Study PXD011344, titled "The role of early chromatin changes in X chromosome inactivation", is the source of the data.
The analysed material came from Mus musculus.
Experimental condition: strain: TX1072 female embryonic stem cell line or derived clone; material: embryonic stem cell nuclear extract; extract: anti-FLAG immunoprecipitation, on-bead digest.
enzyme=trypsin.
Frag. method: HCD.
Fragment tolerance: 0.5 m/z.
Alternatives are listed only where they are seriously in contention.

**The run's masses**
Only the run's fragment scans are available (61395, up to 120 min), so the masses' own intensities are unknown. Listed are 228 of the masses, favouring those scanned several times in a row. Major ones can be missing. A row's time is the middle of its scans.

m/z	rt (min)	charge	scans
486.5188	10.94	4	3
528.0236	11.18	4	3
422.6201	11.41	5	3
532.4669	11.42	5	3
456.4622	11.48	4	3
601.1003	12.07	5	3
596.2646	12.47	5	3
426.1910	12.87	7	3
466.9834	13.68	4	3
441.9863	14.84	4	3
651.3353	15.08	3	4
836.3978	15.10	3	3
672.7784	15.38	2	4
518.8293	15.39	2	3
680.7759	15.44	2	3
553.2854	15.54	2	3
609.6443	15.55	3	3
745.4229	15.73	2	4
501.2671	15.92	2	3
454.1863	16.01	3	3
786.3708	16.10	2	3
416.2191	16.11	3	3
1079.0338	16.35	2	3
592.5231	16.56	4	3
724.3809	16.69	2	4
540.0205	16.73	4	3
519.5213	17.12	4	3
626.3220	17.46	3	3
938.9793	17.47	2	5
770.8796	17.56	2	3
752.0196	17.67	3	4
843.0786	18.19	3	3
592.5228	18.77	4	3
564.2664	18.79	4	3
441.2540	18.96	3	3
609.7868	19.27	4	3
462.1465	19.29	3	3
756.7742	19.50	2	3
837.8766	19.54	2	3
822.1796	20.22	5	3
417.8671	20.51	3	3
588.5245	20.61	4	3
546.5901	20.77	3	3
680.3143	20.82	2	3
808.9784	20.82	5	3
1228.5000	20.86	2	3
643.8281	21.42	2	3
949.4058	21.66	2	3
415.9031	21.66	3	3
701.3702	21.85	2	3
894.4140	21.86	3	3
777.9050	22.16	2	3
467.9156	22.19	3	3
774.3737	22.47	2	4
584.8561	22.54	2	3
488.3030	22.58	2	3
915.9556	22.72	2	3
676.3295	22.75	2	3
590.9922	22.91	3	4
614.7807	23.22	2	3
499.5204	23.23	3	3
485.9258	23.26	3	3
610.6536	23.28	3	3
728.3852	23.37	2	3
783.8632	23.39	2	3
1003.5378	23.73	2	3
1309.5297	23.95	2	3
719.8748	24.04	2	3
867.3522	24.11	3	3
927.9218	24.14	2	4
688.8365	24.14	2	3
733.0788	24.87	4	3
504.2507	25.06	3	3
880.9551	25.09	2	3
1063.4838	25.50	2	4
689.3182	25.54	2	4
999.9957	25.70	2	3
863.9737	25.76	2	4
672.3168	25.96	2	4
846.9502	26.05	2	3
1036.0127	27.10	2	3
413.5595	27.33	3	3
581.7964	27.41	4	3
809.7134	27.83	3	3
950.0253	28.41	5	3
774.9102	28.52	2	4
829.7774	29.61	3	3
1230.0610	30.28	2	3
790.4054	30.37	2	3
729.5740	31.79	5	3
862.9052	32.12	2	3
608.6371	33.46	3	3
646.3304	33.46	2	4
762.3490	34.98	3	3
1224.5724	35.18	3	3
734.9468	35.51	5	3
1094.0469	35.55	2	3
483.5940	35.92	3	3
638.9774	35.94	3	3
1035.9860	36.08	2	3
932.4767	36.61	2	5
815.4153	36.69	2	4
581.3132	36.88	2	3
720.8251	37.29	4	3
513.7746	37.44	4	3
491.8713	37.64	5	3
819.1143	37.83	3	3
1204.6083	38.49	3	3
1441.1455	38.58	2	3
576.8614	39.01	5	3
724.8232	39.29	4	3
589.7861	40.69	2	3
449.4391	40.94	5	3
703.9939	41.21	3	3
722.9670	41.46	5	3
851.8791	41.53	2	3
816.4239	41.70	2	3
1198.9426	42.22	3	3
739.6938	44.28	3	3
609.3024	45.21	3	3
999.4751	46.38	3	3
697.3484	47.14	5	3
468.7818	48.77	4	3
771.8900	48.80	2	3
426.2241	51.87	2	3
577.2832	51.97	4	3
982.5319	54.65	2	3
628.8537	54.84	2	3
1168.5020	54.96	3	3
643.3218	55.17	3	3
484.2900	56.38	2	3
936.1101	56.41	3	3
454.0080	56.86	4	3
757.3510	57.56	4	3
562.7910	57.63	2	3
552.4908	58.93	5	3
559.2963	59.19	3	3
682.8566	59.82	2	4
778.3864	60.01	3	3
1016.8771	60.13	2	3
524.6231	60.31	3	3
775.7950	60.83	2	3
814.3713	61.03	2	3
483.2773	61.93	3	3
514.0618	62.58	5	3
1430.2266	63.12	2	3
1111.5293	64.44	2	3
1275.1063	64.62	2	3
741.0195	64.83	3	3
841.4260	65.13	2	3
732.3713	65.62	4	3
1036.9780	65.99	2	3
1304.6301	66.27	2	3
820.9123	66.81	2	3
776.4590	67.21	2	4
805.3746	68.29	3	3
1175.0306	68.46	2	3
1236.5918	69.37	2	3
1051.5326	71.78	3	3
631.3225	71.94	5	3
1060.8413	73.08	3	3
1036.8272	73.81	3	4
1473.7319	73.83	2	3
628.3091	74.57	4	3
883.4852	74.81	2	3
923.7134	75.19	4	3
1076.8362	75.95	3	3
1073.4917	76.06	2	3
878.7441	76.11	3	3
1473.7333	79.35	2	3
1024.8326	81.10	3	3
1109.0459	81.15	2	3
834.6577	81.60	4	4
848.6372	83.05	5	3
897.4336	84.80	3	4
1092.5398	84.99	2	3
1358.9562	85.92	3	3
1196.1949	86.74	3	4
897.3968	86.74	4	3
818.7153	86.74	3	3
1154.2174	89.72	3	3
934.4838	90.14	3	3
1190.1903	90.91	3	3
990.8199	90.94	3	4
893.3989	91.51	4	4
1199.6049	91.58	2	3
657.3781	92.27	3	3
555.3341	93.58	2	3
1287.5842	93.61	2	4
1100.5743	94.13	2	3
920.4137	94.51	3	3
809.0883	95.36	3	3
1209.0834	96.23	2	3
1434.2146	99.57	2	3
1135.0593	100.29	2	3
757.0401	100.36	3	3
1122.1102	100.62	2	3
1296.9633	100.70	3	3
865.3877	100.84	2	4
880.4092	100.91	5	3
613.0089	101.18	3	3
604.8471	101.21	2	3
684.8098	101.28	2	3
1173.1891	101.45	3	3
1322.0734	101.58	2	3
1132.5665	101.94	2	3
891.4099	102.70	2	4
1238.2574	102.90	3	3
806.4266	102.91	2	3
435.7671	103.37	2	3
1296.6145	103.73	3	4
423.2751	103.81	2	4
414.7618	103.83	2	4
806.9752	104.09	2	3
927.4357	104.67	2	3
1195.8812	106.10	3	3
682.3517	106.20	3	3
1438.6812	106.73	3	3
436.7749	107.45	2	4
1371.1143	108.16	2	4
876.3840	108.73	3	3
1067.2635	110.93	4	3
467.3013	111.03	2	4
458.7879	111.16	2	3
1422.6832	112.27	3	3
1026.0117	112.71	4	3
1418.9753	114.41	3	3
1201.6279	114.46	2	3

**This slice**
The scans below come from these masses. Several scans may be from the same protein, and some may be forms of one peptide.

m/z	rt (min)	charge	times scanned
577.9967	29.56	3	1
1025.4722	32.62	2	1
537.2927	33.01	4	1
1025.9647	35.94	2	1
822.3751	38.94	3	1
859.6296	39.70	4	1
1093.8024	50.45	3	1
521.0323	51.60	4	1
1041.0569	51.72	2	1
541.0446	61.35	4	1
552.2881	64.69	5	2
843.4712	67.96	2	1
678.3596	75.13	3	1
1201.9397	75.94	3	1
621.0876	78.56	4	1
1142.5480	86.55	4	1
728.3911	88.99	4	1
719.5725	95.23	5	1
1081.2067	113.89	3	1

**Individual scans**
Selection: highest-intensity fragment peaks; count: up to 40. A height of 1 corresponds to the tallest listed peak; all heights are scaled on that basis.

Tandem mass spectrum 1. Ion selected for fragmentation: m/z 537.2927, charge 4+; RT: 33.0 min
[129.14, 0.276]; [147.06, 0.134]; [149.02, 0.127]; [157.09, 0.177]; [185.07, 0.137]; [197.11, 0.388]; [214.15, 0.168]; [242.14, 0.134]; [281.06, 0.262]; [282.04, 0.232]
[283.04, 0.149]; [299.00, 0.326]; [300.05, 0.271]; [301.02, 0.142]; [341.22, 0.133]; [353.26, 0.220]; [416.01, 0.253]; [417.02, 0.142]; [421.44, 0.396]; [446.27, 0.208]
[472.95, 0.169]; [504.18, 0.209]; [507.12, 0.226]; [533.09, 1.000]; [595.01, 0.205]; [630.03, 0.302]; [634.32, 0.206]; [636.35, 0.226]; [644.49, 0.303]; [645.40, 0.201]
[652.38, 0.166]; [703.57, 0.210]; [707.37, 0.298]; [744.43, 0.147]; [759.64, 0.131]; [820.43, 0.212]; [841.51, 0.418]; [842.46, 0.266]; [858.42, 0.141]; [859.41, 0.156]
Assignments: y1 147.06, y6 744.43, y7 841.51, y7++ 421.44, y12++ 703.57, y13+++ 507.12, b2 242.14, y1-H2O 129.14, b3-NH3 353.26, b11-H2O++ 644.49, a2 214.15, parent-H2O++++ 533.09, y7 13C 842.46
Peptide: QLQEELAEHQVPVEKLQK
Probability correct: 90%
Runners-up: none close
Protein: Microtubule-actin cross-linking factor 1, isoforms 1/2/3/4 (Macf1, Q9QXZ0)

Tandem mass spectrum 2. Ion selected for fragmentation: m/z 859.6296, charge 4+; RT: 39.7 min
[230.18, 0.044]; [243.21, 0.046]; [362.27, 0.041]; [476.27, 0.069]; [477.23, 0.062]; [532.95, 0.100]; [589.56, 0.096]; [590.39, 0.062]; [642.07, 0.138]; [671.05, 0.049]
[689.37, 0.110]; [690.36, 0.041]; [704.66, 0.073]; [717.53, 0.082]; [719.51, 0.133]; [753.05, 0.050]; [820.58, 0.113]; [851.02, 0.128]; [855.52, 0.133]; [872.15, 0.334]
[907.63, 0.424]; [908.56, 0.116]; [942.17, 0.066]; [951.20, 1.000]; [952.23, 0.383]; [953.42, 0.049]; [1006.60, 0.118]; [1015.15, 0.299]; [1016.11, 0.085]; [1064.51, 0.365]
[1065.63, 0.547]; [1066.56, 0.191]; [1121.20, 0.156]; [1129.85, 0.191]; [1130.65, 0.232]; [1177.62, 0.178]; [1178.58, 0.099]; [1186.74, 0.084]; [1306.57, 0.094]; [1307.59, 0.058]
Assignments: y15++ 719.51, y17++ 820.58, y18++ 872.15, y19++ 907.63, y20++ 951.20, y21++ 1015.15, y22++ 1065.63, y23++ 1129.85, y24++ 1186.74, b7 689.37, b9++ 476.27, b10 1064.51, b10++ 532.95, b11 1177.62, b11++ 589.56, b12 1306.57, y23-H2O++ 1121.20, parent-H2O++++ 855.52, b11 13C 1178.58
Peptide: RGSDASDFDLLETQSACSDTSESSAAGGQGSSRR
Probability correct: 90%
Runners-up: none close
Protein: Microtubule-actin cross-linking factor 1, isoforms 1/2/3/4 (Macf1, Q9QXZ0)

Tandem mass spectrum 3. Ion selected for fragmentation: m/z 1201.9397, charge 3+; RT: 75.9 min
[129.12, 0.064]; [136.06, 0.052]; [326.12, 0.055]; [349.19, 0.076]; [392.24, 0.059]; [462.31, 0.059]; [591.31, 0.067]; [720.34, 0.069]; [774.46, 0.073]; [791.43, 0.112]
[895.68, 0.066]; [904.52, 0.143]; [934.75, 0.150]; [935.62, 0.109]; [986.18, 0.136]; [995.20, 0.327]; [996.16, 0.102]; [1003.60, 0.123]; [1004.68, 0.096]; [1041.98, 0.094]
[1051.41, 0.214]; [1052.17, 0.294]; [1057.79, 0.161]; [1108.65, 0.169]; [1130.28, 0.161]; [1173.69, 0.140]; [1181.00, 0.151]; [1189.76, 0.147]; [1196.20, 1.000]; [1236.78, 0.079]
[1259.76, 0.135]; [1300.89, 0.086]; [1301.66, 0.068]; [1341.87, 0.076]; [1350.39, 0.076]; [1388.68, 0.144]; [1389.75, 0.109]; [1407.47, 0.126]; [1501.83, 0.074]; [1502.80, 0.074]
Assignments: y3 349.19, y4 462.31, y5 591.31, y6 720.34, y8 904.52, y9 1003.60, y11 1259.76, y12 1388.68, y13 1501.83, y32+++ 1130.28, b18++ 895.68, b20++ 995.20, b21++ 1051.41, b24++ 1236.78, b25++ 1300.89, b26++ 1350.39, y1-H2O 129.12, b3-H2O 326.12, b20-H2O++ 986.18, y7 or b8 791.43, y9 13C 1004.68, y12 13C 1389.75, y13 13C 1502.80
Peptide: NTQGTTTSSHTSASADIEKAILEQQVLAEELTTK as its M+1 isotope
Probability correct: 90%
Runners-up: none close
Protein: Microtubule-actin cross-linking factor 1, isoforms 1/2/3/4 (Macf1, Q9QXZ0)

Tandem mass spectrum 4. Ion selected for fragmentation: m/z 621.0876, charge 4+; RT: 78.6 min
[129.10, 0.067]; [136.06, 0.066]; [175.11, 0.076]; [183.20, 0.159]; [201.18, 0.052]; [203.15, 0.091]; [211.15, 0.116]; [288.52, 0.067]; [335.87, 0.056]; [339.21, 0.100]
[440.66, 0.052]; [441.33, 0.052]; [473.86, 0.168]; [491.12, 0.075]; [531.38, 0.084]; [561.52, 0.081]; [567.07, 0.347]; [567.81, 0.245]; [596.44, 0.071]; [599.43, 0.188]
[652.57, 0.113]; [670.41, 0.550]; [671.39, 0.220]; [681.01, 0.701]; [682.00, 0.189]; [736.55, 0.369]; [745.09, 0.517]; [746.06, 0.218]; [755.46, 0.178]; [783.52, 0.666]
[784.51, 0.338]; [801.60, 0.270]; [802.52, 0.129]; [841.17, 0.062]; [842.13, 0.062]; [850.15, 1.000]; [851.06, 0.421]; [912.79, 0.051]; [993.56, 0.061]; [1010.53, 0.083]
Assignments: y1 175.11, y8++ 473.86, y9++ 531.38, y11++ 652.57, y12++ 681.01, y13++ 745.09, y14++ 801.60, y15++ 850.15, y15+++ 567.07, b5 599.43, b6 670.41, b6++ 335.87, b7 783.52, b8++ 440.66, b9 993.56, b10++ 561.52, y15-H2O++ 841.17, a1 129.10, a7 755.46, b6 13C 671.39, b7 13C 784.51
Peptide: RLETVALPLQGLEDLAADRMNR
Probability correct: 99%
Runners-up: none close
Protein: Microtubule-actin cross-linking factor 1, isoforms 1/2/3/4 (Macf1, Q9QXZ0)

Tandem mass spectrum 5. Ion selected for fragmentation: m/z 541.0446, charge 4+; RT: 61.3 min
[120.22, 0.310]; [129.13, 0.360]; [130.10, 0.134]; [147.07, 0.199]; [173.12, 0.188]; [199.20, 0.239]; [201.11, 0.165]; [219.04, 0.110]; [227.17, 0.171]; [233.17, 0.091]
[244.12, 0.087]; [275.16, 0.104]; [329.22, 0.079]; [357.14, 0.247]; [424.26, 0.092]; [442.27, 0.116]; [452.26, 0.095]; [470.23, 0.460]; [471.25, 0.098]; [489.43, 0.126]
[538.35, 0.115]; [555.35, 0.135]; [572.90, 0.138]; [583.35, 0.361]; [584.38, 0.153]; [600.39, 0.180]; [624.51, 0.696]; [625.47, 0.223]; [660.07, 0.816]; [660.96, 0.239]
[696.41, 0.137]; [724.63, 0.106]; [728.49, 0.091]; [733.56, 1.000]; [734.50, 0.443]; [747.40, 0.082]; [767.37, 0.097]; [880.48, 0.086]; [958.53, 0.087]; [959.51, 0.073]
Assignments: y1 147.07, y2 275.16, y5 600.39, y6 728.49, y8 958.53, y10++ 572.90, y11++ 624.51, y12++ 660.07, y13++ 733.56, y13+++ 489.43, b2 227.17, b5 470.23, b6 583.35, b7 696.41, y1-H2O 129.13, b5-H2O 452.26, a2 199.20, a5 442.27, a6 555.35, immonium F 120.22, b5 13C 471.25, b6 13C 584.38
Peptide: ILGADLIFACGETEKPEVKK
Probability correct: 99%
Runners-up: none close
Protein: Microtubule-actin cross-linking factor 1, isoforms 1/2/3/4 (Macf1, Q9QXZ0)

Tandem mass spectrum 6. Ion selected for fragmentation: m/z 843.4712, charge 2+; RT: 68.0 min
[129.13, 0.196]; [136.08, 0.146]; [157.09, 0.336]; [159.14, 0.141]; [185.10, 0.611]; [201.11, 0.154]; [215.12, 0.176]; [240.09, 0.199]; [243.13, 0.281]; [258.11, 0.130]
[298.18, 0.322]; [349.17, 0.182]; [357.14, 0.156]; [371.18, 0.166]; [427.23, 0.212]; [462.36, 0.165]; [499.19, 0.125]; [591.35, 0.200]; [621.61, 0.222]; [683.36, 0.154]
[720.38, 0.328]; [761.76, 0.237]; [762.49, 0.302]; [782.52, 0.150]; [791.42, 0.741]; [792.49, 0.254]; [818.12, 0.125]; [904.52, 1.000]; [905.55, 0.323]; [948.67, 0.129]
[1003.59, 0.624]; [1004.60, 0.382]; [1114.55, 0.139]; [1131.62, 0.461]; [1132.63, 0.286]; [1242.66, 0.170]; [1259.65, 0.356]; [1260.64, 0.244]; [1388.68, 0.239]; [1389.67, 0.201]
Assignments: y3 349.17, y4 462.36, y5 591.35, y6 720.38, y7 791.42, y8 904.52, y9 1003.59, y10 1131.62, y11 1259.65, y12 1388.68, b2 185.10, b3 298.18, b4 427.23, b6 683.36, b7 782.52, y1-H2O 129.13, y10-NH3 1114.55, y11-NH3 1242.66, b9-H2O 948.67, a2 157.09, y7 13C 792.49, y8 13C 905.55, y9 13C 1004.60, y10 13C 1132.63, y11 13C 1260.64, y12 13C 1389.67
Peptide: AILEQQVLAEELTTK
Probability correct: 99%
Runners-up: none close
Protein: Microtubule-actin cross-linking factor 1, isoforms 1/2/3/4 (Macf1, Q9QXZ0)

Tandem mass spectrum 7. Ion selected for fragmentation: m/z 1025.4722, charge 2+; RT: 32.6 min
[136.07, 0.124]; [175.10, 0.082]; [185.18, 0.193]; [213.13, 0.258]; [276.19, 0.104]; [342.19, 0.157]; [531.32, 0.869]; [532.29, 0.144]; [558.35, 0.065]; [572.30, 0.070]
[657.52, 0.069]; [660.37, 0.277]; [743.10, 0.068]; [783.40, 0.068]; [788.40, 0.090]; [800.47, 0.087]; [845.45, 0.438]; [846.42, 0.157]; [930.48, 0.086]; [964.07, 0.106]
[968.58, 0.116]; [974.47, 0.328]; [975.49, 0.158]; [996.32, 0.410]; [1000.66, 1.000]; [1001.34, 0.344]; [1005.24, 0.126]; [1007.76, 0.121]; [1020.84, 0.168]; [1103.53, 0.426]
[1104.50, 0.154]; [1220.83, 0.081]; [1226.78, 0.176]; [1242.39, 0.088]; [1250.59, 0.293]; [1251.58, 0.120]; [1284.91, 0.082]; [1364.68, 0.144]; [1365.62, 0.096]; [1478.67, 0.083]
Assignments: y1 175.10, y2 276.19, y5 531.32, y6 660.37, y7 788.40, y8 845.45, y9 974.47, y10 1103.53, y11 1250.59, y12 1364.68, y13 1478.67, b2 213.13, b3 342.19, b5 572.30, b7 800.47, b7-NH3 783.40, b8-NH3 930.48, a2 185.18, y5 13C 532.29, y8 13C 846.42, y9 13C 975.49, y10 13C 1104.50, y11 13C 1251.58, y12 13C 1365.62
Peptide: VLETENNFEEGQEPSATR
Probability correct: 99%
Runners-up: none close
Protein: Microtubule-actin cross-linking factor 1, isoforms 1/2/3/4 (Macf1, Q9QXZ0)

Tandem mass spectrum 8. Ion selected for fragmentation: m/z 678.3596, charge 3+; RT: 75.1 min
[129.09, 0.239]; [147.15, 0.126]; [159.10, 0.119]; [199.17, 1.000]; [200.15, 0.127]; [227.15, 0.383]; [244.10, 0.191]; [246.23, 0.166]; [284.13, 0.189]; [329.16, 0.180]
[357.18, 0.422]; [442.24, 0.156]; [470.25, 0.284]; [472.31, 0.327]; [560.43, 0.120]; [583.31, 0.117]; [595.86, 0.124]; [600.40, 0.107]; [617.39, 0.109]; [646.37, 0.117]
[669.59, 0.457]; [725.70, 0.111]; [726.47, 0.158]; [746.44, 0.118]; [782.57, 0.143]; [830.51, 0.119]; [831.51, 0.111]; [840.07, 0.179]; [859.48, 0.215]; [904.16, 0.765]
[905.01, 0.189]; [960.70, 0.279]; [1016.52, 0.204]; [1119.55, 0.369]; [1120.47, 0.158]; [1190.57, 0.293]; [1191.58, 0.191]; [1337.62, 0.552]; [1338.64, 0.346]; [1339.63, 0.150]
Against scan 5, the neutral mass is about 128.09 Da lighter. Recurring here: that scan's b2, b5, b6 and y1. Shifted by that mass, divided by the ion's charge: scan 5's y5 to 472.31 (y4 here), y6 to 600.40 (y5 here), y8 to 830.51 (y7 here), y11++ to 560.43 (y10++ here), y12++ to 595.86 (y11++ here).
Assignments: y1 147.15, y2 246.23, y4 472.31, y5 600.40, y7 830.51, y9 1016.52, y10 1119.55, y10++ 560.43, y11 1190.57, y11++ 595.86, y12 1337.62, y12++ 669.59, y13++ 725.70, y14++ 782.57, y15++ 840.07, y17++ 904.16, y18++ 960.70, b2 227.15, b3 284.13, b5 470.25, b6 583.31, y1-H2O 129.09, y3-H2O 357.18, a2 199.17, a5 442.24, y10 13C 1120.47, y11 13C 1191.58, y12 13C 1338.64
Peptide: ILGADLIFACGETEKPEVK
Probability correct: 99%
Runners-up: none close
Protein: Microtubule-actin cross-linking factor 1, isoforms 1/2/3/4 (Macf1, Q9QXZ0)

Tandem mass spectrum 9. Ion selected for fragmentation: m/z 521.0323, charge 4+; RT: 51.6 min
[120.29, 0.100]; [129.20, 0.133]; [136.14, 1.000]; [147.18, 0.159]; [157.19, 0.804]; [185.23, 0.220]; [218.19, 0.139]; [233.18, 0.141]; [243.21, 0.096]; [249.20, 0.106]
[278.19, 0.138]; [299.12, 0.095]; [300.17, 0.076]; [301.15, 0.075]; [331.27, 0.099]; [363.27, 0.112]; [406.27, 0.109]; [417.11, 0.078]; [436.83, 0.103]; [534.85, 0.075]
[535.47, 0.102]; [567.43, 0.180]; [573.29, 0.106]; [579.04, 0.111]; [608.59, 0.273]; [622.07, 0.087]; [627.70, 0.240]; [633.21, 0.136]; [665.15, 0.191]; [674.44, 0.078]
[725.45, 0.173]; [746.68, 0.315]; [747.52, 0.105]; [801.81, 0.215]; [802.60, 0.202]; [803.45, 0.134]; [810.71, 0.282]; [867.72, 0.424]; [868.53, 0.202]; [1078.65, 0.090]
Assignments: y1 147.18, y2 218.19, y3 331.27, y6 674.44, y7 803.45, y9 1078.65, y10++ 608.59, y10+++ 406.27, y11++ 665.15, y12++ 746.68, y14++ 867.72, y15+++ 633.21, b2 185.23, b15+++ 622.07, y1-H2O 129.20, a2 157.19, b5-NH3 or y5 573.29, y13++ or b13-H2O++ 810.71, immonium Y 136.14
Peptide: ALYNQYIHFKETEILAK
Probability correct: 99%
Runners-up: none close
Protein: Microtubule-actin cross-linking factor 1, isoforms 1/2/3/4 (Macf1, Q9QXZ0)

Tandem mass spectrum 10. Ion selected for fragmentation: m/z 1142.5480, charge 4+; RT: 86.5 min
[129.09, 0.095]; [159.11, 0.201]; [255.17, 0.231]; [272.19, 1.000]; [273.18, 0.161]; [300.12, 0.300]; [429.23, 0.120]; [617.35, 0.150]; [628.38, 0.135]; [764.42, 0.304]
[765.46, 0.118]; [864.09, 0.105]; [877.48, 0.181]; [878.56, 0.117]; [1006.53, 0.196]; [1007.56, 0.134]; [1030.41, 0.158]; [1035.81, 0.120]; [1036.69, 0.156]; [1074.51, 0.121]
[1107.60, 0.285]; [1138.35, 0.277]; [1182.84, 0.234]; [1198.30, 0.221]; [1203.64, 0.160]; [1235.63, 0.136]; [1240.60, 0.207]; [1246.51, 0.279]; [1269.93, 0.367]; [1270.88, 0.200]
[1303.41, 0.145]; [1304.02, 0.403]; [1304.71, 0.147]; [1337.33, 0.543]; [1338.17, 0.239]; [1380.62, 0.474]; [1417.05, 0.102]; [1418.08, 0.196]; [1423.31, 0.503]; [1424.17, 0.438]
Assignments: y5 617.35, y6 764.42, y7 877.48, y8 1006.53, y9 1107.60, y10 1235.63, y20++ 1182.84, y22++ 1304.71, y28+++ 1074.51, y31+++ 1203.64, y32+++ 1246.51, y33+++ 1269.93, y34+++ 1304.02, y35+++ 1337.33, y36+++ 1380.62, y37+++ 1423.31, b2 300.12, b3 429.23, a2 272.19, y21++ or y32-H2O+++ 1240.60, parent-H2O++++ 1138.35, immonium W 159.11, y6 13C 765.46, y7 13C 878.56, y8 13C 1007.56
Peptide: WIEETTAQQEMMKPGQAEDSRVLSEQ(deam)LSQQTELFAEIER
Probability correct: 25%
Runners-up: WIEETTAQQEMMKPGQAEDSRVLSEQLSQ(deam)QTELFAEIER (20%); WIEETTAQQEMMKPGQAEDSRVLSEQLSQQTELFAEIER as its M+1 isotope (20%); WIEETTAQQEMMKPGQAEDSR(cit)VLSEQLSQQTELFAEIER (5%); none of these (30%)
Protein: Microtubule-actin cross-linking factor 1, isoforms 1/2/3/4 (Macf1, Q9QXZ0), if the peptide is right

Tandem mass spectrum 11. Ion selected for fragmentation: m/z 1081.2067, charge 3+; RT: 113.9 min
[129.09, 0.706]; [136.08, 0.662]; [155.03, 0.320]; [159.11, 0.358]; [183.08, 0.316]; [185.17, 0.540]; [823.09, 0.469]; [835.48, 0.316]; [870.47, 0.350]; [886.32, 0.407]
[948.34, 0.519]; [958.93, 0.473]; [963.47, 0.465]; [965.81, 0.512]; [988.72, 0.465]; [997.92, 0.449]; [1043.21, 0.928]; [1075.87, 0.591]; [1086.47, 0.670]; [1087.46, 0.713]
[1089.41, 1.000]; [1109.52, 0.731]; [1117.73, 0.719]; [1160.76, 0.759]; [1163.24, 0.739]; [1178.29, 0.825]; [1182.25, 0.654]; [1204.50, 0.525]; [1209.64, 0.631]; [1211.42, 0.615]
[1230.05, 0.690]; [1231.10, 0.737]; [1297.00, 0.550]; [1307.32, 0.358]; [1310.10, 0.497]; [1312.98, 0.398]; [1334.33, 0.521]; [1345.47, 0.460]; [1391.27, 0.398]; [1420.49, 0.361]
Assignments: none made
Peptide: no reliable match

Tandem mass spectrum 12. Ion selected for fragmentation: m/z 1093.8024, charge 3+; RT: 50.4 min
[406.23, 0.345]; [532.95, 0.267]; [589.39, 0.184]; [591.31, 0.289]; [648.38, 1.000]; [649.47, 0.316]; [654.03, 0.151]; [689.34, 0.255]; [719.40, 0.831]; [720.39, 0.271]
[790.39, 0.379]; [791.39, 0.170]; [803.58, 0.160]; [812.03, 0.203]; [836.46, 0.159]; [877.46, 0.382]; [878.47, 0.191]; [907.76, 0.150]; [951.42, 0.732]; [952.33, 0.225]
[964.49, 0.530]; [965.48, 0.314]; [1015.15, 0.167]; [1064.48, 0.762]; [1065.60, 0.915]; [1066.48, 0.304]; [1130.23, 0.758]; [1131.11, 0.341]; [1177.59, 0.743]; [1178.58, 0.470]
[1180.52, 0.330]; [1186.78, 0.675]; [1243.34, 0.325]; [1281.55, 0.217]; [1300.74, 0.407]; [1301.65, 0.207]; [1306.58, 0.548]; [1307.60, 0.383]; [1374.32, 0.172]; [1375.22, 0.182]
Against scan 2, this peptide measures about 156.10 Da lighter. Recurring here: scan 2's b7, b10, b10++, b11, b11++ and b12.
Assignments: y4 406.23, y6 591.31, y7 648.38, y8 719.40, y9 790.39, y10 877.46, y11 964.49, y13 1180.52, y14 1281.55, b7 689.34, b8 836.46, b9 951.42, b10 1064.48, b10++ 532.95, b11 1177.59, b11++ 589.39, b12 1306.58, b12++ 654.03, b15++ 812.03, y7 13C 649.47, y8 13C 720.39, y9 13C 791.39, y10 13C 878.47, b9 13C 952.33, y11 13C 965.48, b11 13C 1178.58, b12 13C 1307.60
Peptide: RGSDASDFDLLETQSACSDTSESSAAGGQGSSR
Probability correct: 99%
Runners-up: none close
Protein: Microtubule-actin cross-linking factor 1, isoforms 1/2/3/4 (Macf1, Q9QXZ0)

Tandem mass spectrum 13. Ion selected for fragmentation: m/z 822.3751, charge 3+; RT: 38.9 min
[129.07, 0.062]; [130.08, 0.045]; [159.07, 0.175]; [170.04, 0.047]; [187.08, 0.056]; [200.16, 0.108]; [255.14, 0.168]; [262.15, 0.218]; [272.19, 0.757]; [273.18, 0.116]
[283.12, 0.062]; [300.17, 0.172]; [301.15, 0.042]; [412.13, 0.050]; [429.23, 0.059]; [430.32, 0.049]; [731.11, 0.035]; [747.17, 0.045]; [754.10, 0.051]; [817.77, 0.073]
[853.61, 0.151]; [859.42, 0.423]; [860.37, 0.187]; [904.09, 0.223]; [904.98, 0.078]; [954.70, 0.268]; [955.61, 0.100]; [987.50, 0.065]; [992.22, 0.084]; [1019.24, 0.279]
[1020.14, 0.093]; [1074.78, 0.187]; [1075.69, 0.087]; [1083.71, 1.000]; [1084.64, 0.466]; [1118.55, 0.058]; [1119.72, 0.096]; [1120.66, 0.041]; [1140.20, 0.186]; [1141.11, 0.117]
Assignments: y2 262.15, y8 859.42, y9 987.50, y10 1118.55, y13++ 754.10, y14++ 817.77, y15++ 853.61, y16++ 904.09, y17++ 954.70, y18++ 1019.24, y19++ 1083.71, y20++ 1140.20, b2 300.17, b3 429.23, a2 272.19, y19-H2O++ or y19-NH3++ 1074.78, immonium W 159.07, y8 13C 860.37
Peptide: WIEETTAQQEMMKPGQAEDSR
Probability correct: 99%
Runners-up: none close
Protein: Microtubule-actin cross-linking factor 1, isoforms 1/2/3/4 (Macf1, Q9QXZ0)

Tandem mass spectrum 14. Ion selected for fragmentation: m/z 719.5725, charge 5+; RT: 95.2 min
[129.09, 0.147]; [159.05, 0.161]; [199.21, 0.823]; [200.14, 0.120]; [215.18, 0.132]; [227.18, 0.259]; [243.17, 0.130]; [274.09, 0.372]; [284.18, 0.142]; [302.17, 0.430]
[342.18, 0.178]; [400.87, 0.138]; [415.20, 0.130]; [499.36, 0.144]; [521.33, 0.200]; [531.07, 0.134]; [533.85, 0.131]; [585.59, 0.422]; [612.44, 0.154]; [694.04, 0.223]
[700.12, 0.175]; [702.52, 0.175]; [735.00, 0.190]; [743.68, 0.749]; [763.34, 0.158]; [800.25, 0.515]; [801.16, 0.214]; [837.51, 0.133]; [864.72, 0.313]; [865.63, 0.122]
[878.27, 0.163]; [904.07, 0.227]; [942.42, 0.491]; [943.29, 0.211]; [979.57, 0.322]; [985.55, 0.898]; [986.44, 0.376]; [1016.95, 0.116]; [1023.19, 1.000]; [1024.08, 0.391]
Assignments: y7++ 415.20, y10++ 585.59, y12++ 700.12, y13++ 743.68, y14++ 800.25, y15++ 864.72, y17++ 985.55, y24+++ 904.07, y25+++ 942.42, y27+++ 1023.19, b2 227.18, b3 342.18, y1-H2O 129.09, a2 199.21, immonium W 159.05
Peptide: LIDWLEDAESHLDSELEISNDPDKIKLQLSK
Probability correct: 90%
Runners-up: none close
Protein: Microtubule-actin cross-linking factor 1, isoforms 1/2/3/4 (Macf1, Q9QXZ0)

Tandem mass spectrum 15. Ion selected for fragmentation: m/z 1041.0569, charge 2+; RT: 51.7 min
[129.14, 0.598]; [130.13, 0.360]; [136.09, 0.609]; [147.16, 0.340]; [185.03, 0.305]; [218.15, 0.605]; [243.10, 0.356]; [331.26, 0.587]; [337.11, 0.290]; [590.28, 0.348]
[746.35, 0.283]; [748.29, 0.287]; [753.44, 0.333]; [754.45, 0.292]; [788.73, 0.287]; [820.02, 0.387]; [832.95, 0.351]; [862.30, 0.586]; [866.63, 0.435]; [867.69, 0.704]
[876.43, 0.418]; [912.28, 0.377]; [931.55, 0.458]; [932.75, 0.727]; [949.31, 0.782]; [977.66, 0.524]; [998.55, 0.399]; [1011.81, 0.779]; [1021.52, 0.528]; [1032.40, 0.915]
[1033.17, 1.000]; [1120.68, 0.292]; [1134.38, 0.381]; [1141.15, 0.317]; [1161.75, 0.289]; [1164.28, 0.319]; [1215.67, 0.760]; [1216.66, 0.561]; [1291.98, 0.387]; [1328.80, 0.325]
The same neutral mass as scan 9, in a different charge state and at about the same time. The peaks in common include that scan's b2, y1, y2, y3 and y14++.
Assignments: y1 147.16, y2 218.15, y3 331.26, y8 931.55, y10 1215.67, y11 1328.80, y14++ 867.69, y15++ 949.31, b2 185.03, b5 590.28, b6 753.44, y1-H2O 129.14, parent-H2O++ 1032.40, immonium Y 136.09, y10 13C 1216.66
Peptide: ALYNQYIHFKETEILAK
Probability correct: 99%
Runners-up: none close
Protein: Microtubule-actin cross-linking factor 1, isoforms 1/2/3/4 (Macf1, Q9QXZ0)

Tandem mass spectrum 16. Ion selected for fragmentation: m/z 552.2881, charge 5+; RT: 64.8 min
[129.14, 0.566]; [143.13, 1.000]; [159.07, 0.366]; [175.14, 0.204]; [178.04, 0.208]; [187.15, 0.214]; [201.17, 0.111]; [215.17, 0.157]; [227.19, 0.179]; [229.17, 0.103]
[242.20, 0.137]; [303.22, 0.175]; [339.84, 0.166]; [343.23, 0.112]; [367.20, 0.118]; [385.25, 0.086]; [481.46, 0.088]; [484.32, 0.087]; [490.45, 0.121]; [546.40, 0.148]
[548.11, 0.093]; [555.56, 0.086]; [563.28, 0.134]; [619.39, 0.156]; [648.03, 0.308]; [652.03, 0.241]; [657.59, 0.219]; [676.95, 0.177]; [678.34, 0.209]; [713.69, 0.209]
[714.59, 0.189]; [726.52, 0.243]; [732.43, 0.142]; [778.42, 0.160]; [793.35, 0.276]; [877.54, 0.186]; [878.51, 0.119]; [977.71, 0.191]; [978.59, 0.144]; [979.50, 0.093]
Assignments: y3++ 187.15, b2 201.17, b9 877.54, b11++ 546.40, y1-H2O 129.14, y2-NH3 227.19, b9 13C 878.51
Peptide: EASGHIPQGTLFPEEDAVPKPALEPK
Probability correct: 50%
Runners-up: LSPSLTLWPMLLQGKDYHRMENK (5%); none of these (45%)
More than one sequence is compatible with the scan.
Protein: cDNA sequence BC034090 (BC034090, A0A087WP46), if the peptide is right

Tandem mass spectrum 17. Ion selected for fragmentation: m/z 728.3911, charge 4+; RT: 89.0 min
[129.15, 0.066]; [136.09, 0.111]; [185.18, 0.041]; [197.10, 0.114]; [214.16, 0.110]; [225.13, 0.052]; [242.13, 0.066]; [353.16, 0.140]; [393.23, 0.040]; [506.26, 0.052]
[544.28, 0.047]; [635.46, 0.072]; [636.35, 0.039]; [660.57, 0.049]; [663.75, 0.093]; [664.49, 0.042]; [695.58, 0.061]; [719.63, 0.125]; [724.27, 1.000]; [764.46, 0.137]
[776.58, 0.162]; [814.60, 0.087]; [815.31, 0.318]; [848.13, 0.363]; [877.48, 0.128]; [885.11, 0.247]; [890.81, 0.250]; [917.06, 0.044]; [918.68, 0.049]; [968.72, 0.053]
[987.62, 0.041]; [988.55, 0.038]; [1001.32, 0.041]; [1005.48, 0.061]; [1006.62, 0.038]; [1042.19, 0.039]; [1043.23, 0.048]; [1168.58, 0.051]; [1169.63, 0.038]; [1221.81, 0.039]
Assignments: y3 393.23, y3++ 197.10, y4 506.26, y5 635.46, y6 764.46, y7 877.48, y8 1005.48, y9 1168.58, y18+++ 776.58, y19++ 1221.81, y20+++ 848.13, y21+++ 890.81, b2 242.13, b2-NH3 225.13, b3-NH3 353.16, a2 214.16, immonium Y 136.09, y5 13C 636.35, y8 13C 1006.62, y9 13C 1169.63
Peptide: QLQVDLQILRDEKYYQLEELAFR
Probability correct: 99%
Runners-up: none close
Protein: Microtubule-actin cross-linking factor 1, isoforms 1/2/3/4 (Macf1, Q9QXZ0)

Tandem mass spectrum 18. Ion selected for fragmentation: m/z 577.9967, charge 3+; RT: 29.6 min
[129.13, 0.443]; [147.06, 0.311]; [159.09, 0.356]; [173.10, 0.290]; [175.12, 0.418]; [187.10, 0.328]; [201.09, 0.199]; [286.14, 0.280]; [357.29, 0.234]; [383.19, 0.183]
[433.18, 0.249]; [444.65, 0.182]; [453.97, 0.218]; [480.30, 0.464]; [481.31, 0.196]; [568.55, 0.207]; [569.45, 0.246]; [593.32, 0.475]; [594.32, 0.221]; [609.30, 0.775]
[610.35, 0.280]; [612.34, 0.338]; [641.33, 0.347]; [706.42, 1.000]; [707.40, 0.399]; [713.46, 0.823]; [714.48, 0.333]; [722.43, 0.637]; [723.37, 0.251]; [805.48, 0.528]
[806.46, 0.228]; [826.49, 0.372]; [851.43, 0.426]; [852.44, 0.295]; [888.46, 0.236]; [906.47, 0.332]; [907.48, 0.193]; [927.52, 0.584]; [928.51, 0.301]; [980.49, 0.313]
Assignments: y1 147.06, y3 383.19, y5 612.34, y6 713.46, y6++ 357.29, y7 826.49, y8 927.52, b5 593.32, b6 706.42, b7 805.48, b8 906.47, b8++ 453.97, y1-H2O 129.13, b8-H2O 888.46, b6 13C 707.40, y6 13C 714.48, b7 13C 806.46, b8 13C 907.48, y8 13C 928.51
Peptide: TRYTALVTLTTQHVK
Probability correct: 99%
Runners-up: none close
Protein: Microtubule-actin cross-linking factor 1, isoforms 1/2/3/4 (Macf1, Q9QXZ0)

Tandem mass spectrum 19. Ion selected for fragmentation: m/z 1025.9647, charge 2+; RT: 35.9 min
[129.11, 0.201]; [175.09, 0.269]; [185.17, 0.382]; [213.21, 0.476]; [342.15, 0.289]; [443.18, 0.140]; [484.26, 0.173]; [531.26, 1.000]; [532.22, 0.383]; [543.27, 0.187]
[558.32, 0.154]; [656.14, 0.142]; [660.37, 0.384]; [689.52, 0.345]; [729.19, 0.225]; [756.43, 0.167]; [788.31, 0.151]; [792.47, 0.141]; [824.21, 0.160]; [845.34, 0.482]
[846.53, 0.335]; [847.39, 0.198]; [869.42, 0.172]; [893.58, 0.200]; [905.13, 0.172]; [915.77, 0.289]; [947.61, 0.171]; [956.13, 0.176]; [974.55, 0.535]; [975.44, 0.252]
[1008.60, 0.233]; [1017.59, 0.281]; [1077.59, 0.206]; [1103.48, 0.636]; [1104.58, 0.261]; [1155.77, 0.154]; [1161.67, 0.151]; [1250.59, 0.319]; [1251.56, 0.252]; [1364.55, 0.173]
Assignments: y1 175.09, y5 531.26, y6 660.37, y7 788.31, y8 845.34, y9 974.55, y10 1103.48, y11 1250.59, y12 1364.55, b2 213.21, b3 342.15, b4 443.18, b9 1077.59, y10-H2O++ 543.27, a2 185.17, y5 13C 532.22, y8 13C 846.53, y9 13C 975.44, y10 13C 1104.58, y11 13C 1251.56
Peptide: VLETEN(deam)NFEEGQEPSATR
Probability correct: 35%
Runners-up: none of these (65%)
Protein: Microtubule-actin cross-linking factor 1, isoforms 1/2/3/4 (Macf1, Q9QXZ0), if the peptide is right

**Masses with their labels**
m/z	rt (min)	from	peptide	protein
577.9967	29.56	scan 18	TRYTALVTLTTQHVK	Macf1
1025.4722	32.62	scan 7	VLETENNFEEGQEPSATR	Macf1
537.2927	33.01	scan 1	QLQEELAEHQVPVEKLQK	Macf1
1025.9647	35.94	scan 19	VLETEN(deam)NFEEGQEPSATR (only a guess)	Macf1, if the peptide is right
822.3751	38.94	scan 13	WIEETTAQQEMMKPGQAEDSR	Macf1
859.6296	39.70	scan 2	RGSDASDFDLLETQSACSDTSESSAAGGQGSSRR	Macf1
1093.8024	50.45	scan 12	RGSDASDFDLLETQSACSDTSESSAAGGQGSSR	Macf1
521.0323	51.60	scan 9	ALYNQYIHFKETEILAK	Macf1
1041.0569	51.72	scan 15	ALYNQYIHFKETEILAK	Macf1
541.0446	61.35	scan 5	ILGADLIFACGETEKPEVKK	Macf1
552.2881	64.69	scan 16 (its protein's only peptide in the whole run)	EASGHIPQGTLFPEEDAVPKPALEPK (only a guess)	cDNA sequence BC034090 (A0A087WP46), if the peptide is right (rests on one peptide)
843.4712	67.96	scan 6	AILEQQVLAEELTTK	Macf1
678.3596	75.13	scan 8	ILGADLIFACGETEKPEVK	Macf1
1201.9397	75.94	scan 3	NTQGTTTSSHTSASADIEKAILEQQVLAEELTTK as its M+1 isotope	Macf1
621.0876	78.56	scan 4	RLETVALPLQGLEDLAADRMNR	Macf1
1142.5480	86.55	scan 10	WIEETTAQQEMMKPGQAEDSRVLSEQ(deam)LSQQTELFAEIER (only a guess)	Macf1, if the peptide is right
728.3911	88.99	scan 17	QLQVDLQILRDEKYYQLEELAFR	Macf1
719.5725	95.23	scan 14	LIDWLEDAESHLDSELEISNDPDKIKLQLSK	Macf1
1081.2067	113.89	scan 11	unassigned	-

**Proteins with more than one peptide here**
- Scans 1, 2, 3, 4, 5, 6, 7, 8, 9, 12, 13, 14, 15, 17 and 18: 14 peptides of Microtubule-actin cross-linking factor 1, isoforms 1/2/3/4 (Macf1, Q9QXZ0). These scans cover residues 351-367, 486-508, 1290-1310, 1390-1404, 1444-1477, 3911-3928, 4008-4025, 4730-4751, 6022-6041, 6519-6549 and 7294-7327 of its 7354 residues. Scans 10 and 19 may belong here too.